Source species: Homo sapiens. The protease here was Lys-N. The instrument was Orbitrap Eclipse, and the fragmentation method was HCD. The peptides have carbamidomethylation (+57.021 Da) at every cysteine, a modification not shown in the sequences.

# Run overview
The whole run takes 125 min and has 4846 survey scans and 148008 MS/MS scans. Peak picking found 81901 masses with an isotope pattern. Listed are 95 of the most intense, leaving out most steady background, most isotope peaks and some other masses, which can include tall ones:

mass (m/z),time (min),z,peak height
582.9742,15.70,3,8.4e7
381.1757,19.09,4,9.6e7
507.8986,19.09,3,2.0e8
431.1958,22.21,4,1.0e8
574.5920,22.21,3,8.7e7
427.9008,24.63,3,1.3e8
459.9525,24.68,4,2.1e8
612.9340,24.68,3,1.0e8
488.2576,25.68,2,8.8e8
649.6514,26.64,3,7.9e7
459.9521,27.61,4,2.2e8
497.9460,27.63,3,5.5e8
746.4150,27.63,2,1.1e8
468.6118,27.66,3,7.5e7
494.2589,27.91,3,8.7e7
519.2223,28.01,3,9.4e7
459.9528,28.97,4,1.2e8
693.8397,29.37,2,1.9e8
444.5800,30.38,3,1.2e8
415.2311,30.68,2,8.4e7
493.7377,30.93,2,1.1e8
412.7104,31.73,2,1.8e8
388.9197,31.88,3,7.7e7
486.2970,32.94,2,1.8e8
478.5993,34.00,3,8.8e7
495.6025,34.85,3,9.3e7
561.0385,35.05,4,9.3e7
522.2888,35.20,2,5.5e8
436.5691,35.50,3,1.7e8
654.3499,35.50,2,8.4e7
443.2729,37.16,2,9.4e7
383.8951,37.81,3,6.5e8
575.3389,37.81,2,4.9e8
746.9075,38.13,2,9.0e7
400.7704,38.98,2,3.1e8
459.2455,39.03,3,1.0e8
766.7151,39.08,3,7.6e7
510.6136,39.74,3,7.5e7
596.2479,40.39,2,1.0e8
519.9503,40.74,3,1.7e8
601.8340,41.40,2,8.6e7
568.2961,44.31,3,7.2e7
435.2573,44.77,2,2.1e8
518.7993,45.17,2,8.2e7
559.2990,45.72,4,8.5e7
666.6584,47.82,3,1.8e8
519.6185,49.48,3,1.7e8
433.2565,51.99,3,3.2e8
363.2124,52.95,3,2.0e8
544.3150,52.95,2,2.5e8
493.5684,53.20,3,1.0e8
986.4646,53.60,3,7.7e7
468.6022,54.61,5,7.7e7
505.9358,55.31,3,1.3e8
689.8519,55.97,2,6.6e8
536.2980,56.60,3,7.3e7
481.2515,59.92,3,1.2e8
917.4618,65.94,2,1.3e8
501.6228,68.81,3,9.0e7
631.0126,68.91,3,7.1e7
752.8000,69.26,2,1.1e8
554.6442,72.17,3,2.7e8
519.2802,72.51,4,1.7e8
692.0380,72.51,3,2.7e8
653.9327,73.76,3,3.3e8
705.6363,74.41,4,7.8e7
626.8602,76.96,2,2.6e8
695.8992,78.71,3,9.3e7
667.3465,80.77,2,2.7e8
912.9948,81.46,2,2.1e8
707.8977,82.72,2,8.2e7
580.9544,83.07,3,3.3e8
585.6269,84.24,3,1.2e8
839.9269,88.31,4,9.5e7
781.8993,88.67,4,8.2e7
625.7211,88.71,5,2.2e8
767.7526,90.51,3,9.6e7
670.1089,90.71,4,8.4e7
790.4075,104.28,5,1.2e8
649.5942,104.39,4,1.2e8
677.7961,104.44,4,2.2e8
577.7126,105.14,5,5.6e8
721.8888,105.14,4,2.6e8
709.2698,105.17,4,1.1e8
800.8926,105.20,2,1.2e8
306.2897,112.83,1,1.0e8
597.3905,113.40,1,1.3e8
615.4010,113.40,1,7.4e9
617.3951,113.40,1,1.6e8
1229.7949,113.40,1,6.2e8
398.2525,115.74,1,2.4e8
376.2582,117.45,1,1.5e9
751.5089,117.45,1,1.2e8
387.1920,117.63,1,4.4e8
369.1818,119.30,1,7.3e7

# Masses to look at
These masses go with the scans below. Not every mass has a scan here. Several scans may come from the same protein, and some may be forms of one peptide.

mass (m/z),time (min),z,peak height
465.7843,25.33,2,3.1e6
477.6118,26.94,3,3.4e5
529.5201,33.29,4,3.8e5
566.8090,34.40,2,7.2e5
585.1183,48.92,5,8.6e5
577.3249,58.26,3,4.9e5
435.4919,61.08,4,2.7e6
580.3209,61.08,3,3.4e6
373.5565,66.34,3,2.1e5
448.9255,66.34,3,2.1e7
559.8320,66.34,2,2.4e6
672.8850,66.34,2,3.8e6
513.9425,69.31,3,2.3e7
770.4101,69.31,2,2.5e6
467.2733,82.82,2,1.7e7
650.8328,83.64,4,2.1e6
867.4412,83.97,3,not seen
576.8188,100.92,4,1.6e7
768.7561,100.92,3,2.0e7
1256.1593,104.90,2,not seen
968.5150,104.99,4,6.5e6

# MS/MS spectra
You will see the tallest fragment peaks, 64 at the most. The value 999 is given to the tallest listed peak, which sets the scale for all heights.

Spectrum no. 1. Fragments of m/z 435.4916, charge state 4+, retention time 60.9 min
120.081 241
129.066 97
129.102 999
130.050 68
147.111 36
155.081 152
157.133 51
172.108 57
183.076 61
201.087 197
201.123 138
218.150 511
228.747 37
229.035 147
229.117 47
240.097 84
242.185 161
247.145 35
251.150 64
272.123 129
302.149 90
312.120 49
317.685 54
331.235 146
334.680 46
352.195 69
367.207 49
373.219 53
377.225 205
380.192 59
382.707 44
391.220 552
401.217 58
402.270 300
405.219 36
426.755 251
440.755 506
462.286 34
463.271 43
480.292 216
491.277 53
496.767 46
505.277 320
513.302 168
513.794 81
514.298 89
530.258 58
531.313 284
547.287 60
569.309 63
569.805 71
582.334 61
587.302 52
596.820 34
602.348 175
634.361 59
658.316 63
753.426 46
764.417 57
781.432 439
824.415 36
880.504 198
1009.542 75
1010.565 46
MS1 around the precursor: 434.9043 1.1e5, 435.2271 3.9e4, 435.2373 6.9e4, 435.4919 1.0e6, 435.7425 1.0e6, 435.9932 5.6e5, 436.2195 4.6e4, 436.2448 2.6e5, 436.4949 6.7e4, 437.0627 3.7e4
Ion assignments: y2 +KA 218.150 | y3 +L 331.235 | y4 +A 402.270 | y5 +E 531.313 | y6 +A 602.348 | b3 +KTH 367.207 | b4 +L 480.292 | b6 +PG 634.361 | b6++ 317.685 | b7 +F 781.432 | b7++ 391.220 | b8 +V 880.504 | b8++ 440.755 | b9 +E 1009.542 | b9++ 505.277 | b10++ +Q 569.309 | y2-NH3 201.123 | y5-H2O 513.302 | b4-H2O 462.286 | b4-NH3 463.271 | b7-NH3 764.417 | b7-NH3++ 382.707 | b9-NH3++ 496.767 | internal PG 155.081 | internal AE-H2O 183.076 | internal AE 201.087 | internal VE 229.117 | internal LK 242.185 | internal FV 247.145 | internal HL 251.150 | internal AEA 272.123 | internal PGF 302.149 | internal THL 352.195 | internal PGFV 401.217 | internal PGFVE 530.258 | internal PGFVEQ 658.316 | immonium F 120.081 | b10++ isotope 569.805
Peptide matches:
#1 KTHLPGFVEQAEALKA	99%

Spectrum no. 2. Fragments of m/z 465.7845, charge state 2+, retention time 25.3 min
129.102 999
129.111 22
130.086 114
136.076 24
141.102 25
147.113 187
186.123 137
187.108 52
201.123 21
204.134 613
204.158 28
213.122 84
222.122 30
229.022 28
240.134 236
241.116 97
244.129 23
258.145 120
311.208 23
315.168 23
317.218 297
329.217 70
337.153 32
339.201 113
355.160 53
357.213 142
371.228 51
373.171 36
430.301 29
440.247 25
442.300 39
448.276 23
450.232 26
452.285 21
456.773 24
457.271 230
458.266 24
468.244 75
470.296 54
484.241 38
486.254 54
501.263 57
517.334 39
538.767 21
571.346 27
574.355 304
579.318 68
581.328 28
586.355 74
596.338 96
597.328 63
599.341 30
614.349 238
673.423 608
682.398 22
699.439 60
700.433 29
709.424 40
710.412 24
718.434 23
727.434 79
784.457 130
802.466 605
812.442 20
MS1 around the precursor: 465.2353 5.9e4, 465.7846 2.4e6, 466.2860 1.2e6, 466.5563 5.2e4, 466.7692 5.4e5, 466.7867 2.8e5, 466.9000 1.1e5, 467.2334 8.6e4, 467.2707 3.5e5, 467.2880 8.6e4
Ion assignments: y1 +K 147.113 | y2 +G 204.134 | y3 +I 317.218 | y4 +I 430.301 | y5 +S 517.334 | y6 +G 574.355 | y7 +V 673.423 | y8 +E 802.466 | b2 +KE 258.145 | b3 +V 357.213 | b5 +GS 501.263 | b6 +I 614.349 | b7 +I 727.434 | b8 +G 784.457 | y1-H2O 129.102 | y1-NH3 130.086 | y2-H2O 186.123 | y2-NH3 187.108 | b2-H2O 240.134 | b2-NH3 241.116 | b3-H2O 339.201 | b5-NH3 484.241 | b6-H2O 596.338 | b6-NH3 597.328 | b7-H2O 709.424 | b7-NH3 710.412 | a3 329.217 | a6 586.355 | a7 699.439 | parent-NH3++ 457.271 | internal SI 201.123 | internal VGS 244.129 | internal GSII 371.228 | internal EVGS 373.171
Peptide matches:
#1 KEVGSIIGK	99%

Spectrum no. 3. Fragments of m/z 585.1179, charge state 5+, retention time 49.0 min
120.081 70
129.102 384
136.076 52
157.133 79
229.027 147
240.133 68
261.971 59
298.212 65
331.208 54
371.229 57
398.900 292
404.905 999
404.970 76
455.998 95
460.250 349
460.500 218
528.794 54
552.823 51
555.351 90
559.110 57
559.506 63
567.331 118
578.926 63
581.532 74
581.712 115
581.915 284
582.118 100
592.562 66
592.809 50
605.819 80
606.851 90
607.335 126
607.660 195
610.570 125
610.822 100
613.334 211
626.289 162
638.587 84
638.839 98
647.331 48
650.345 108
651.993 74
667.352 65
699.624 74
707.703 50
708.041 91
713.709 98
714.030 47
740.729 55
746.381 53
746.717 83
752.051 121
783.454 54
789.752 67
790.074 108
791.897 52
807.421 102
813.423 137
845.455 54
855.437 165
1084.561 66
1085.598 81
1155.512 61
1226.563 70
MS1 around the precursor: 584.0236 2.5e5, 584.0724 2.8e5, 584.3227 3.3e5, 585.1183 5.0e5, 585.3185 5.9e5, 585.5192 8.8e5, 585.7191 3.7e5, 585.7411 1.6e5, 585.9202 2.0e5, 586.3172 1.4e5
Ion assignments: y3 +GVR 331.208 | y10++ 606.851 | y10+++ 404.905 | y16+++ 613.334 | y19+++ +SVD 713.709 | y20+++ +D 752.051 | y21+++ +L 789.752 | y22+++ +A 813.423 | b3 +KEL 371.229 | b5 +LA 555.351 | b7 +LD 783.454 | b16++ 855.437 | b2-H2O 240.133 | b12-NH3++ 647.331 | parent-NH3^5 581.712 | internal LLA 298.212 | internal PEGRAD 626.289 | parent-NH3^5 isotope 581.915 | parent-NH3^5 2nd isotope 582.118
Peptide matches:
#1 KELLALDSVDPEGRADVRQARRDGVR	90%

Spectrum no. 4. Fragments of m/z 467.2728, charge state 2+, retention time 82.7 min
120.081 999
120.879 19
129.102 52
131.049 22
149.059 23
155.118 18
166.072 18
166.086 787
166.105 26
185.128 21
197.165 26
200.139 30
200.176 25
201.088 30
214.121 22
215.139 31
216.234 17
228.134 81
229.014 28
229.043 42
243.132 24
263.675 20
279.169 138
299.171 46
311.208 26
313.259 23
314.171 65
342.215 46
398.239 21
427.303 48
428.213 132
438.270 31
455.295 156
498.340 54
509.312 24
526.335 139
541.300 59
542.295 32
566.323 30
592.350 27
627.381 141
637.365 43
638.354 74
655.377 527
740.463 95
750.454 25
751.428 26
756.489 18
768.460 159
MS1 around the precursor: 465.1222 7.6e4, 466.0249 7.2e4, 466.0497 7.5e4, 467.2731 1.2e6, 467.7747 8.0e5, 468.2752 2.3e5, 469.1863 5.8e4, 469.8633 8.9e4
Ion assignments: y1 +F 166.086 | y2 +L 279.169 | b3 +KVN 342.215 | b4 +L 455.295 | b5 +A 526.335 | b5++ 263.675 | b6 +E 655.377 | b7 +L 768.460 | b4-NH3 438.270 | b5-NH3 509.312 | b6-H2O 637.365 | b6-NH3 638.354 | b7-H2O 750.454 | b7-NH3 751.428 | a2 200.176 | a4 427.303 | a5 498.340 | a6 627.381 | a7 740.463 | internal LA 185.128 | internal NL-CO 200.139 | internal AE 201.088 | internal EL-CO 215.139 | internal NL 228.134 | internal EL 243.132 | internal NLA 299.171 | internal LAE 314.171 | internal VNLA 398.239 | internal NLAE 428.213 | immonium F 120.081
Peptide matches:
#1 KVNLAELF	99%

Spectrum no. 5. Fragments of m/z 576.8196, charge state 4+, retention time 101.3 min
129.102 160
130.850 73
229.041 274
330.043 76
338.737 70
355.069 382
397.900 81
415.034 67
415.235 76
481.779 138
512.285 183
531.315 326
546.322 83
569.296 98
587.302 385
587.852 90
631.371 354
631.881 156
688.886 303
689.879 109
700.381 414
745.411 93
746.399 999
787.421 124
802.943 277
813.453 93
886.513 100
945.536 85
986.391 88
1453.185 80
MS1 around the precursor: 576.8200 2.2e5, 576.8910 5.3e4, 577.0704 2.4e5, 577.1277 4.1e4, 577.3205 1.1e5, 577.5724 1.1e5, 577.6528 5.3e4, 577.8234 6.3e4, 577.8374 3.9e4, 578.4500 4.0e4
Ion assignments: y8++ 481.779 | y9++ +V 531.315 | y10++ +L 587.852 | y11++ +S 631.371 | y12++ +D 688.886 | y13++ +D 746.399 | y14++ +L 802.943 | b5 587.302 | b6 +L 700.381 | y6-NH3 745.411 | y8-NH3 945.536 | b5-H2O 569.296
Peptide matches:
#1 KETDLLLDDSLVSIFGNRRL	90%

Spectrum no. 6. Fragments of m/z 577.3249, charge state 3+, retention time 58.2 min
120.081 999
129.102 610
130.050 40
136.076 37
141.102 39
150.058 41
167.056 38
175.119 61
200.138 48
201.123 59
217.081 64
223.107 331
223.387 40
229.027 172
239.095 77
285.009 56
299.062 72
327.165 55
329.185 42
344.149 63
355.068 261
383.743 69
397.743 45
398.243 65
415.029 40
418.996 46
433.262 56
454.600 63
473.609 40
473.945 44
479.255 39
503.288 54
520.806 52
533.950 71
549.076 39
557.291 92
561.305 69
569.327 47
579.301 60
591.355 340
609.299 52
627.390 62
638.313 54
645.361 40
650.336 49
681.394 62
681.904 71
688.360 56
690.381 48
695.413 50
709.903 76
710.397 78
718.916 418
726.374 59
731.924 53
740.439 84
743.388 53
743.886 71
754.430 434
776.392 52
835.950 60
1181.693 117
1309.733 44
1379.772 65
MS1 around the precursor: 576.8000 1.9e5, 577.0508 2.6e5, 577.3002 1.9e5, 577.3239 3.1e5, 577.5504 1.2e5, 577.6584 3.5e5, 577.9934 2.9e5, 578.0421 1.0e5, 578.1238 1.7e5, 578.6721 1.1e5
Ion assignments: y2 +FG 223.107 | b2 +KA 200.138 | b3 +E 329.185 | b11 1181.693 | b11++ 591.355 | b14++ +PTG 718.916 | b15++ +A 754.430 | b8-NH3++ 433.262 | b13-H2O++ 681.394 | b14-H2O++ 709.903 | b14-NH3++ 710.397 | internal PTGA 327.165 | immonium F 120.081
Peptide matches:
#1 KAEGKVRLLADPTGAFG	90%

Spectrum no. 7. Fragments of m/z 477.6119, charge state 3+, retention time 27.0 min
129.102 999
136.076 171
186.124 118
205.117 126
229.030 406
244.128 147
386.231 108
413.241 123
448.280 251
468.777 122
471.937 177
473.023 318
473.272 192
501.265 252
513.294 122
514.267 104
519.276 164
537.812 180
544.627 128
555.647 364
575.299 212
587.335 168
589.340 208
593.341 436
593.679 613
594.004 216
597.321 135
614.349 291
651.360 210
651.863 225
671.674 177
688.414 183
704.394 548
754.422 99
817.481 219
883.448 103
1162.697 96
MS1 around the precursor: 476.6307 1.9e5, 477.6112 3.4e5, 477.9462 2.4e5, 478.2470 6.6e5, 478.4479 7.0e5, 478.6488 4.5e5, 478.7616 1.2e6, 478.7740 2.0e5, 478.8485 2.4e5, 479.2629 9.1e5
Relative to scan 2, this peptide measures about 500.26 Da heavier. Shared peaks include scan 2's b5 and b6. Shifted by that mass: that scan's y2 to 704.394 (y7 here), y3 to 817.481 (y8 here).
Ion assignments: y2 +SV 205.117 | y5 +KGE 519.276 | y7 +GK 704.394 | y8 +I 817.481 | y11++ +GSI 537.812 | y12++ +V 587.335 | y13++ +E 651.863 | b5 501.265 | b6 +I 614.349 | b6-NH3 597.321 | a5 473.272 | parent-NH3+++ 471.937 | internal VGS 244.128
Peptide matches:
#1 KEVGSIIGKKGESV	99%

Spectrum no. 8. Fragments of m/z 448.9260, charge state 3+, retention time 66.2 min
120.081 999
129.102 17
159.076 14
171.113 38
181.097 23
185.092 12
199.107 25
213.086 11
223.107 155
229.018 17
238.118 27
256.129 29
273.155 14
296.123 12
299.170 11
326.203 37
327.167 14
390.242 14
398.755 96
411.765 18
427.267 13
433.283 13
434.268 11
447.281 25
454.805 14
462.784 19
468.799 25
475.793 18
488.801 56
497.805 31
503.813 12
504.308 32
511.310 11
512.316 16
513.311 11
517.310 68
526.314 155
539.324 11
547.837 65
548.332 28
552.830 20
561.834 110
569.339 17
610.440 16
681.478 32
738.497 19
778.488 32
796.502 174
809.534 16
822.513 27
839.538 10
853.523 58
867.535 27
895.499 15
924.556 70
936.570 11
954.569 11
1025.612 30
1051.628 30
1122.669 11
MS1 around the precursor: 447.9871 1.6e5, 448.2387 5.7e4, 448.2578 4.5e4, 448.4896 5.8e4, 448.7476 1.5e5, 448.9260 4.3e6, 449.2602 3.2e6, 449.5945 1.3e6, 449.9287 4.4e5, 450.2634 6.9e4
Compared with scan 6, this peptide measures about 385.20 Da lighter. Shared peaks include scan 6's y2. Moved by the same mass, divided by the ion's charge: that scan's b11 to 796.502 (b7 here), b11++ to 398.755 (b7++ here), b14++ to 526.314 (b10++ here), b15++ to 561.834 (b11++ here).
Ion assignments: y2 +FG 223.107 | b5 610.440 | b6 +A 681.478 | b7 +D 796.502 | b7++ 398.755 | b8++ +P 447.281 | b9++ +T 497.805 | b10 +G 1051.628 | b10++ 526.314 | b11 +A 1122.669 | b11++ 561.834 | b7-H2O 778.488 | b7-NH3++ 390.242 | b9-H2O++ 488.801 | b10-H2O++ 517.310 | b11-H2O++ 552.830 | internal TG 159.076 | internal PT-CO 171.113 | internal PT-H2O 181.097 | internal DP-CO 185.092 | internal PT 199.107 | internal DP 213.086 | internal PTG-H2O 238.118 | internal PTG 256.129 | internal PTGA 327.167 | immonium F 120.081
Peptide matches:
#1 KVRLLADPTGAFG	99%

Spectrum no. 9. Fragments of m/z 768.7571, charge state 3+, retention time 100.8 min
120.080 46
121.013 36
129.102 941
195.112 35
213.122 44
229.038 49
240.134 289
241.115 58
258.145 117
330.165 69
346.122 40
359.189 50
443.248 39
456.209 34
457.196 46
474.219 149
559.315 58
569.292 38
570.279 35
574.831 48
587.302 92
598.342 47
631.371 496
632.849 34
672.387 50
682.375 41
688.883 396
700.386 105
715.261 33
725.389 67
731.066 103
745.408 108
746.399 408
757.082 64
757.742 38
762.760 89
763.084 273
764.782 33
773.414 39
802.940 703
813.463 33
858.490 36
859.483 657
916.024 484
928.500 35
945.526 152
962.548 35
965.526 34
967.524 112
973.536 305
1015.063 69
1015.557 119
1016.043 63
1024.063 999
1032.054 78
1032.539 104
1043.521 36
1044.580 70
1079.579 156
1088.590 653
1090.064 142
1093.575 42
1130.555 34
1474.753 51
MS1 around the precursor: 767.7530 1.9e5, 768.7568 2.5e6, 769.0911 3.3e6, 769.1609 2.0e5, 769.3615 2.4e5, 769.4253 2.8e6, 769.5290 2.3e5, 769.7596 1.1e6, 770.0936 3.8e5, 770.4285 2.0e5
Same neutral mass as scan 5, at another charge. Recurring here: scan 5's b5, b6, y11++, y12++, y13++ and y14++.
Ion assignments: y8 962.548 | y11++ +SLV 631.371 | y12++ +D 688.883 | y13++ +D 746.399 | y14++ +L 802.940 | y15++ +L 859.483 | y16++ +L 916.024 | y17++ +D 973.536 | y18++ +T 1024.063 | y19++ +E 1088.590 | b2 +KE 258.145 | b3 +T 359.189 | b4 +D 474.219 | b5 +L 587.302 | b6 +L 700.386 | b7 +L 813.463 | b8 +D 928.500 | b9 +D 1043.521 | b10 +S 1130.555 | y5-NH3 598.342 | y6-NH3 745.408 | y7-NH3 858.490 | y8-NH3 945.526 | y13-NH3 1474.753 | y18-H2O++ 1015.063 | y18-NH3++ 1015.557 | y19-H2O++ 1079.579 | b2-H2O 240.134 | b2-NH3 241.115 | b4-H2O 456.209 | b4-NH3 457.196 | b5-H2O 569.292 | b5-NH3 570.279 | b6-H2O 682.375 | a6 672.387 | parent-H2O+++ 762.760 | parent-NH3+++ 763.084 | internal TDL 330.165 | internal ETD 346.122 | internal TDLL 443.248 | immonium F 120.080
Peptide matches:
#1 KETDLLLDDSLVSIFGNRRL	99%

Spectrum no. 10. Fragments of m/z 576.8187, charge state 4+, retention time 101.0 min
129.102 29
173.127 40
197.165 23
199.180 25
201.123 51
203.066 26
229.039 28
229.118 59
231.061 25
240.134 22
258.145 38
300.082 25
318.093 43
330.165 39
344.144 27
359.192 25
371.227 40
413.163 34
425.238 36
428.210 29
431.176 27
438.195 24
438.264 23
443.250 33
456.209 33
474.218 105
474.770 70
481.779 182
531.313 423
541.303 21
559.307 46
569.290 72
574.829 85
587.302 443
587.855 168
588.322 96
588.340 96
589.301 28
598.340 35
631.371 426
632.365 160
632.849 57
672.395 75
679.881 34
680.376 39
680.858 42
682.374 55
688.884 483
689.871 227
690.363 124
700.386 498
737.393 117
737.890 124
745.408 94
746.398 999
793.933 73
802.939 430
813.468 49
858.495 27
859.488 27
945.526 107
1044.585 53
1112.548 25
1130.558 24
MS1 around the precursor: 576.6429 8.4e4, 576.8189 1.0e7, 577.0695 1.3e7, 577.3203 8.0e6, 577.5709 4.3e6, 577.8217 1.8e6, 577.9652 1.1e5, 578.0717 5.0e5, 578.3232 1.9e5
Same precursor as scan 5 and at about the same time. Recurring here: scan 5's b6, y8++, y9++, y10++, y11++, y12++, y13++ and y14++.
Ion assignments: y7++ 438.264 | y8++ +S 481.779 | y9++ +V 531.313 | y10++ +L 587.855 | y11++ +S 631.371 | y12++ +D 688.884 | y13++ +D 746.398 | y14++ +L 802.939 | y15++ +L 859.488 | b2 +KE 258.145 | b3 +T 359.192 | b4 +D 474.218 | b5 +L 587.302 | b6 +L 700.386 | b7 +L 813.468 | b10 +DDS 1130.558 | y5-NH3 598.340 | y6-NH3 745.408 | y7-NH3 858.495 | y8-NH3 945.526 | y9-NH3 1044.585 | y12-H2O++ 679.881 | y12-NH3++ 680.376 | y13-H2O++ 737.393 | y13-NH3++ 737.890 | y14-H2O++ 793.933 | b2-H2O 240.134 | b4-H2O 456.209 | b5-H2O 569.290 | b6-H2O 682.374 | b10-H2O 1112.548 | a5 559.307 | a6 672.395 | internal SL-CO 173.127 | internal SL 201.123 | internal DS 203.066 | internal DL 229.118 | internal DD 231.061 | internal DDS-H2O 300.082 | internal DDS 318.093 | internal TDL 330.165 | internal LDD 344.144 | internal LDDS 431.176 | internal TDLL 443.250
Peptide matches:
#1 KETDLLLDDSLVSIFGNRRL	99%

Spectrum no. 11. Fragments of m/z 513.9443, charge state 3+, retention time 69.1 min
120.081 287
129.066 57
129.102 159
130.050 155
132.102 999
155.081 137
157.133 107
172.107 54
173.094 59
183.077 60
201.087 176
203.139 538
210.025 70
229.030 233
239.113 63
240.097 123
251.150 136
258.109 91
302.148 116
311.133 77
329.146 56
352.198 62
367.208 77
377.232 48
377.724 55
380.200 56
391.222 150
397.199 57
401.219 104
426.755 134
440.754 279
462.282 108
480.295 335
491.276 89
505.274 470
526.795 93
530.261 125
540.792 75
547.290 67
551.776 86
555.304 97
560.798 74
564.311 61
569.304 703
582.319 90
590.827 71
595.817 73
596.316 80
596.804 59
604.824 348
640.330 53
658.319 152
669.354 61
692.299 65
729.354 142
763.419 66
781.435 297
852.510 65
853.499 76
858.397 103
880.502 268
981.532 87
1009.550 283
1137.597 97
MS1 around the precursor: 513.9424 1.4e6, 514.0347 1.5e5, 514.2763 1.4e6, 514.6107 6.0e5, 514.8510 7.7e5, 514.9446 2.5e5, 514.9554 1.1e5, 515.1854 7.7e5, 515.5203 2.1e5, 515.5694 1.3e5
Against scan 1, the neutral mass is about 199.13 Da lighter. Shared peaks include that scan's b4, b7, b7++, b8, b8++, b9, b9++ and b10++. Moved by the same mass: that scan's y4 to 203.139 (y2 here).
Ion assignments: y1 +L 132.102 | y2 +A 203.139 | b3 +KTH 367.208 | b4 +L 480.295 | b7 +PGF 781.435 | b7++ 391.222 | b8 +V 880.502 | b8++ 440.754 | b9 +E 1009.550 | b9++ 505.274 | b10 +Q 1137.597 | b10++ 569.304 | b11++ +A 604.824 | b4-H2O 462.282 | b7-H2O 763.419 | b10-NH3++ 560.798 | b11-H2O++ 595.817 | b11-NH3++ 596.316 | a8 852.510 | internal PG 155.081 | internal AE-CO 173.094 | internal AE-H2O 183.077 | internal AE 201.087 | internal TH 239.113 | internal EQ-H2O 240.097 | internal HL 251.150 | internal EQ 258.109 | internal PGF 302.148 | internal EQA-H2O 311.133 | internal EQA 329.146 | internal THL 352.198 | internal PGFV 401.219 | internal PGFVE 530.261 | internal PGFVEQ 658.319 | immonium F 120.081
Peptide matches:
#1 KTHLPGFVEQAEAL	99%

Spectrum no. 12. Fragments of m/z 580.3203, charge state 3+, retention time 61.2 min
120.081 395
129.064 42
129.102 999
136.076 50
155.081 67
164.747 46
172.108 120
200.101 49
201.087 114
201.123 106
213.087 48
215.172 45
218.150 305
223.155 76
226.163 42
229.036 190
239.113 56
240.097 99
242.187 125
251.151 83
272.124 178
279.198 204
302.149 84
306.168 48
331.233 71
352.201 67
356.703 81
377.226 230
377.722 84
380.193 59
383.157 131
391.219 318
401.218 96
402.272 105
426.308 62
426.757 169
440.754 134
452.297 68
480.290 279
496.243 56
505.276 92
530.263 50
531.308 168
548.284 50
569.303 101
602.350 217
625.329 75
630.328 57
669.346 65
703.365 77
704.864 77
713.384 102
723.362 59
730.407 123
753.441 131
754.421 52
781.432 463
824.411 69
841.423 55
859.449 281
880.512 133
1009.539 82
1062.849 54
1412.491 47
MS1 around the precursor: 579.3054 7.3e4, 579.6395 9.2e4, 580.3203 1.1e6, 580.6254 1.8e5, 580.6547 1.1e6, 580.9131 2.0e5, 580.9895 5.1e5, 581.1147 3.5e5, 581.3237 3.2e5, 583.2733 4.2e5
Same neutral mass as scan 1, in a different charge state and at about the same time. Shared peaks include scan 1's b9, b9++, b10++, y2, y3, y4, y5 and y6.
Ion assignments: y2 +KA 218.150 | y3 +L 331.233 | y4 +A 402.272 | y5 +E 531.308 | y6 +A 602.350 | y7 +Q 730.407 | y8 +E 859.449 | y12++ 630.328 | b4 480.290 | b7 +PGF 781.432 | b7++ 391.219 | b8 +V 880.512 | b8++ 440.754 | b9 +E 1009.539 | b9++ 505.276 | b10++ +Q 569.303 | b12++ +AE 669.346 | b13++ +A 704.864 | y2-NH3 201.123 | y7-NH3 713.384 | y7-H2O++ 356.703 | a4 452.297 | a7 753.441 | internal PG 155.081 | internal QA-CO 172.108 | internal QA 200.101 | internal AE 201.087 | internal HL-CO 223.155 | internal TH 239.113 | internal LK 242.187 | internal HL 251.151 | internal AEA 272.124 | internal PGF 302.149 | internal PGFV 401.218 | internal PGFVE 530.263 | immonium F 120.081
Peptide matches:
#1 KTHLPGFVEQAEALKA	99%

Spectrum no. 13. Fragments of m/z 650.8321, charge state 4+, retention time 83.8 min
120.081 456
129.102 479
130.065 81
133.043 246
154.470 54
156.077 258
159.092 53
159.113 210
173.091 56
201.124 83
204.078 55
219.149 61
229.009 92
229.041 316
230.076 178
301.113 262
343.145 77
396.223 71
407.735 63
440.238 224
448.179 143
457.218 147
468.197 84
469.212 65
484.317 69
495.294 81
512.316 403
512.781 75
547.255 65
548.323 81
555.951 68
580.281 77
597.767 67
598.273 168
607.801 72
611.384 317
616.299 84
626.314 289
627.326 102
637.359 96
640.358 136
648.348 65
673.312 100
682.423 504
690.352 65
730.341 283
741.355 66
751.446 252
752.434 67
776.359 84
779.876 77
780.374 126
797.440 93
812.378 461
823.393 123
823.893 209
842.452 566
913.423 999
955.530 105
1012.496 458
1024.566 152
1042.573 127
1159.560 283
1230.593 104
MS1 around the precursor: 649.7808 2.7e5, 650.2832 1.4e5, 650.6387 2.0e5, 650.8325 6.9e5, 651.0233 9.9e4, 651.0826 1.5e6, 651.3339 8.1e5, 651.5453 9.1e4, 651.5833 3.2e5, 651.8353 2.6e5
Ion assignments: y1 +H 156.077 | y4 +GRA 440.238 | y5 +W 626.314 | y7 +GE 812.378 | y8 +T 913.423 | y8++ 457.218 | y9 +V 1012.496 | y10 +F 1159.560 | y10++ 580.281 | y11 +A 1230.593 | y12++ +D 673.312 | y13++ +N 730.341 | y14++ +V 779.876 | y15++ +S 823.393 | b5 512.316 | b6 +V 611.384 | b7 +A 682.423 | b8 +C 842.452 | b9 +L 955.530 | b10 +S 1042.573 | b4-NH3 396.223 | b5-NH3 495.294 | b10-H2O 1024.566 | b10-H2O++ 512.781 | internal LS 201.124 | internal ND 230.076 | internal NDA 301.113 | internal NDAF 448.179 | immonium F 120.081 | immonium C(cam) 133.043 | immonium W 159.092 | y14++ isotope 780.374 | y15++ isotope 823.893
Peptide matches:
#1 KGVQVVACLSVNDAFVTGEWGRAH	99%

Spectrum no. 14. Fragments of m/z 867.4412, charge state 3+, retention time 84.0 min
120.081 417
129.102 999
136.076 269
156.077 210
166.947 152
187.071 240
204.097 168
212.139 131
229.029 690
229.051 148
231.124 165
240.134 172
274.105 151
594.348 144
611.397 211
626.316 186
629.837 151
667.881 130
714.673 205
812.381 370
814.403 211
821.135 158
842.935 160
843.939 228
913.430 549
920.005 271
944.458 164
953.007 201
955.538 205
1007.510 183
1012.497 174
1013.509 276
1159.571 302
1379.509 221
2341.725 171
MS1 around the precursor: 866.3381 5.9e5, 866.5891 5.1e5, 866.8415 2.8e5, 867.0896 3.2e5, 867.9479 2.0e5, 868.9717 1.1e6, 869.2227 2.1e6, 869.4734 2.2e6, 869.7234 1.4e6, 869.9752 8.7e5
Same neutral mass as scan 13, at another charge and at about the same time. Recurring here: that scan's b9, y1, y5, y7, y8, y9 and y10.
Ion assignments: y1 +H 156.077 | y5 626.316 | y7 +GE 812.381 | y8 +T 913.430 | y9 +V 1012.497 | y10 +F 1159.571 | b9 955.538 | immonium F 120.081
Peptide matches:
#1 KGVQVVACLSVNDAFVTGEWGRAH	90%

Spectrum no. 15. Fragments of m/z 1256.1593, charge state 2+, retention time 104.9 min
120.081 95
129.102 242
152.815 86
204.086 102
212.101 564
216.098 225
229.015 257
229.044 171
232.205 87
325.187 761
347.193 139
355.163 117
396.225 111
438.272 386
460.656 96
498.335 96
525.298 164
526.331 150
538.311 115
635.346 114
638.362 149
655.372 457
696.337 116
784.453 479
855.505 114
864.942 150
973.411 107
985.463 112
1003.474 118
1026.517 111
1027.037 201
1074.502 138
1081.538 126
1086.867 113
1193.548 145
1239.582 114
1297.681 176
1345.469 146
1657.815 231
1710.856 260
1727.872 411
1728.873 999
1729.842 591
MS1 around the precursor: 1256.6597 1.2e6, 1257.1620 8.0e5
Ion assignments: y3 +SQL 347.193 | y7 784.453 | y8 +A 855.505 | b5 526.331 | b6 +E 655.372 | b17 1727.872 | b20++ +PNI 1026.517 | b6-NH3 638.362 | b17-NH3 1710.856 | a5 498.335 | internal GTG 216.098 | internal PNI 325.187 | internal LAPN 396.225 | internal PNII 438.272 | internal PNIIS 525.298
Peptide matches:
#1 KALNVEPDGTGLTCSLAPNIISQL	90%

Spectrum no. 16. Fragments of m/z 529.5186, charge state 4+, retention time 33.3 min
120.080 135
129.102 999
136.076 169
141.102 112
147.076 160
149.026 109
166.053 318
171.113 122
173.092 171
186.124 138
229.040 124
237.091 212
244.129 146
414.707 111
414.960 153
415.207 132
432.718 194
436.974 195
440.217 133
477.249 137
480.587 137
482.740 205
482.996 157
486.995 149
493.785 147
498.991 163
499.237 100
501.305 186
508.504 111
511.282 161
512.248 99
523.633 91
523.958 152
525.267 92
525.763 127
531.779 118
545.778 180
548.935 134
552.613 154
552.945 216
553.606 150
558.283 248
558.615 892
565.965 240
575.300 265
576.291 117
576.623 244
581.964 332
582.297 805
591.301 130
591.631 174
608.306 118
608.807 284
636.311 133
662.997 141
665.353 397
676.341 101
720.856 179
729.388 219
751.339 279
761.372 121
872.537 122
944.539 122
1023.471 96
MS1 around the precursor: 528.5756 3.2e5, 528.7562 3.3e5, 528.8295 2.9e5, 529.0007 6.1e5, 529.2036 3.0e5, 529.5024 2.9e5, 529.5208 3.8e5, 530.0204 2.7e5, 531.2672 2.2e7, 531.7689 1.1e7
Ion assignments: y1 +Q 147.076 | y5 636.311 | y6 +D 751.339 | y7++ +K 440.217 | y9 +SG 1023.471 | y9++ 512.248 | y14++ 761.372 | y15+++ +H 553.606 | y16+++ +L 591.301 | y19+++ +GGT 662.997 | b2 +KG 186.124 | parent-NH3++++ 525.267 | immonium F 120.080 | y16+++ isotope 591.631
Peptide matches:
#1 KGGTLHADAQLSGKDADRFQ	90%

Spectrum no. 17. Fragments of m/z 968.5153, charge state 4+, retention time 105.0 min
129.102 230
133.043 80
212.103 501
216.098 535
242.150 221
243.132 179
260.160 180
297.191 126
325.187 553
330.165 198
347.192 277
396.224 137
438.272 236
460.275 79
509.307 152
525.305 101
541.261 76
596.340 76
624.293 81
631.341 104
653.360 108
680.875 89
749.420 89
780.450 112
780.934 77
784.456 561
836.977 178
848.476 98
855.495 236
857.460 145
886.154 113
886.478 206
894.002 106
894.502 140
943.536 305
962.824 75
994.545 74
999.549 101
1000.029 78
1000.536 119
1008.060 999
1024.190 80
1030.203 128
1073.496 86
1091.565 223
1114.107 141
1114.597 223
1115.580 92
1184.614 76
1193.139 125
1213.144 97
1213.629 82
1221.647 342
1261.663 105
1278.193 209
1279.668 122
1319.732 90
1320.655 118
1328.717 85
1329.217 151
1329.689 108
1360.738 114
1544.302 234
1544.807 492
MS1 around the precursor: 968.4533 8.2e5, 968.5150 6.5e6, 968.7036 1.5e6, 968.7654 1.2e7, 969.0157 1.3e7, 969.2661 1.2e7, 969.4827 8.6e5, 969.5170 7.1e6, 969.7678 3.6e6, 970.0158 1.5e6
Compared with scan 15, this peptide measures about 1359.73 Da heavier. The peaks in common include that scan's y3, y7 and y8.
Ion assignments: y2 +QL 260.160 | y3 +S 347.192 | y4 +I 460.275 | y7 +PNI 784.456 | y8 +A 855.495 | b6 749.420 | b7 +V 848.476 | b9 +QD 1091.565 | b11 +GI 1261.663 | b11++ 631.341 | b12 +V 1360.738 | b12++ 680.875 | b14++ +KA 780.450 | b15++ +L 836.977 | b16++ +N 894.002 | b16+++ 596.340 | b17++ +V 943.536 | b18++ +E 1008.060 | b20++ +PD 1114.107 | b22++ +GT 1193.139 | b23++ +G 1221.647 | b24++ +L 1278.193 | b25++ +T 1328.717 | b25+++ 886.154 | b29++ 1544.302 | y2-H2O 242.150 | y2-NH3 243.132 | y3-NH3 330.165 | b18-NH3++ 999.549 | b22-NH3++ 1184.614 | b23-NH3++ 1213.144 | internal PN 212.103 | internal SQ 216.098 | internal PNI 325.187 | internal LAPN 396.224 | internal PNII 438.272 | internal PNIIS 525.305 | internal PDGTGL 541.261 | internal PNIISQ 653.360 | immonium C(cam) 133.043 | b16++ isotope 894.502 | b25++ isotope 1329.217 | b29++ isotope 1544.807
Peptide matches:
#1 KRFSMVVQDGIVKALNVEPDGTGLTCSLAPNIISQL	99%

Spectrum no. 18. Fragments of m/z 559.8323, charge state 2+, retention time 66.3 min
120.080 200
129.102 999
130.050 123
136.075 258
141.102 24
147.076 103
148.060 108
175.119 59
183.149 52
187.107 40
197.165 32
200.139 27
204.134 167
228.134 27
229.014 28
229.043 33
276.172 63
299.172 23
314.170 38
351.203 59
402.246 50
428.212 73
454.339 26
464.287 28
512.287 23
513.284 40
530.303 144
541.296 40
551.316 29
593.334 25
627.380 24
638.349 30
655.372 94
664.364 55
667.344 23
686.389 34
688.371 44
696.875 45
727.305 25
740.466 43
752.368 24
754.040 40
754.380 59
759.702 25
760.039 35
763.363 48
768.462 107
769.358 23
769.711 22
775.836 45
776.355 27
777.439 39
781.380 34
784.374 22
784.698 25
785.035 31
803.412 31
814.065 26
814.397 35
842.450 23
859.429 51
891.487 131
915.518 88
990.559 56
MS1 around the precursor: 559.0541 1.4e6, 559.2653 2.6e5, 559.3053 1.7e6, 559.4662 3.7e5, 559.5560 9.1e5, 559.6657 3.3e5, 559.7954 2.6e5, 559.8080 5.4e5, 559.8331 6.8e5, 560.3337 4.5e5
Compared with scan 4, this peptide measures about 185.12 Da heavier. The peaks in common include scan 4's b6 and b7. Shifted by that mass: scan 4's y1 to 351.203 (y3 here), y2 to 464.287 (y4 here).
Ion assignments: y2 +KG 204.134 | y3 +F 351.203 | y4 +L 464.287 | y5 +E 593.334 | y6 +A 664.364 | y7 +L 777.439 | y8 +N 891.487 | y9 +V 990.559 | b6 655.372 | b7 +L 768.462 | b8 +F 915.518 | y2-NH3 187.107 | b6-NH3 638.349 | a6 627.380 | a7 740.466 | parent-NH3++ 551.316 | internal NLA 299.172 | internal LAE 314.170 | internal NLAE 428.212 | immonium F 120.080
Peptide matches:
#1 KVNLAELFKG	99%
Likely also present: KLLVGSEDYGRDLTGVQNLR (4+), giving y1 175.119 | y3 402.246 | b4 454.339 | y4 530.303 | y6 686.389

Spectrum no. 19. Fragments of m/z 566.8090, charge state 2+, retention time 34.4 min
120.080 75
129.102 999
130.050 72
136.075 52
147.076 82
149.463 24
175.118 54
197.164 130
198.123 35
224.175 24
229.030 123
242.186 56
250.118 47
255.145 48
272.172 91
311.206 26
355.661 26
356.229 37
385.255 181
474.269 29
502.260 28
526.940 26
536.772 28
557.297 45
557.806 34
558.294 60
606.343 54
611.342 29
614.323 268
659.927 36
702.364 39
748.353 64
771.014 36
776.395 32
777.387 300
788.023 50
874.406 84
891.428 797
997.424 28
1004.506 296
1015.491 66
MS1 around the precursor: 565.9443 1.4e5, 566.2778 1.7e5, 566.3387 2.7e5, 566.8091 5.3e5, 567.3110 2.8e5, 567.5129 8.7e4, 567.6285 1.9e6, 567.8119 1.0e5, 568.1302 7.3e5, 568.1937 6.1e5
Ion assignments: y1 +R 175.118 | y2 +P 272.172 | y3 +I 385.255 | y5 +GD 557.297 | y6 +G 614.323 | y7 +Y 777.387 | y8 +N 891.428 | y9 +I 1004.506 | b2 +KI 242.186 | b3 +N 356.229 | b7 748.353 | y2-NH3 255.145 | y8-NH3 874.406 | b2-H2O 224.175 | b4-NH3 502.260 | parent-H2O++ 557.806 | parent-NH3++ 558.294 | immonium Y 136.075
Peptide matches:
#1 KINYGGDIPR	99%

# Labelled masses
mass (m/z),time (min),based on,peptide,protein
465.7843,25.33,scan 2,KEVGSIIGK,PCBP2 (or a close relative)
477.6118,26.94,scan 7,KEVGSIIGKKGESV,PCBP2 (or a close relative)
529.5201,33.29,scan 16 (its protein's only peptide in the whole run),KGGTLHADAQLSGKDADRFQ,CADPS2 (rests on one peptide)
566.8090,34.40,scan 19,KINYGGDIPR,SEC14L2
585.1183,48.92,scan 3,KELLALDSVDPEGRADVRQARRDGVR,BAG3
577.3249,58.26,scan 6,KAEGKVRLLADPTGAFG,PRDX5
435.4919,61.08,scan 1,KTHLPGFVEQAEALKA,PRDX5
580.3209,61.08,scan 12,KTHLPGFVEQAEALKA,PRDX5
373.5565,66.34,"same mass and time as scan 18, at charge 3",KVNLAELFKG,PRDX5
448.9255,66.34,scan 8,KVRLLADPTGAFG,PRDX5
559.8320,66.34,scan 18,KVNLAELFKG,PRDX5
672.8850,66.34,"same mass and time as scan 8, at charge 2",KVRLLADPTGAFG,PRDX5
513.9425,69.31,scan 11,KTHLPGFVEQAEAL,PRDX5
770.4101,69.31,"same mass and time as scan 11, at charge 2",KTHLPGFVEQAEAL,PRDX5
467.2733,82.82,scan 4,KVNLAELF,PRDX5
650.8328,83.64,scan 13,KGVQVVACLSVNDAFVTGEWGRAH,PRDX5
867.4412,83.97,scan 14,KGVQVVACLSVNDAFVTGEWGRAH,PRDX5
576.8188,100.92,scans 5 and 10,KETDLLLDDSLVSIFGNRRL,PRDX5
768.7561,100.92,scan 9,KETDLLLDDSLVSIFGNRRL,PRDX5
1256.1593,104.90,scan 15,KALNVEPDGTGLTCSLAPNIISQL,PRDX5
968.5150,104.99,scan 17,KRFSMVVQDGIVKALNVEPDGTGLTCSLAPNIISQL,PRDX5

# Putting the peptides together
- Scans 1, 4, 5, 6, 8, 9, 10, 11, 12, 13, 14, 15, 17 and 18: 10 peptides of Peroxiredoxin-5, mitochondrial (PRDX5, P30044). These scans cover residues 75-84 and 102-214 of its 214 residues.
- Scans 2 and 7: 2 peptides of Poly(rC)-binding protein 2 (PCBP2, Q15366). These scans cover residues 23-36 of its 365 residues. Each could also come from a close relative.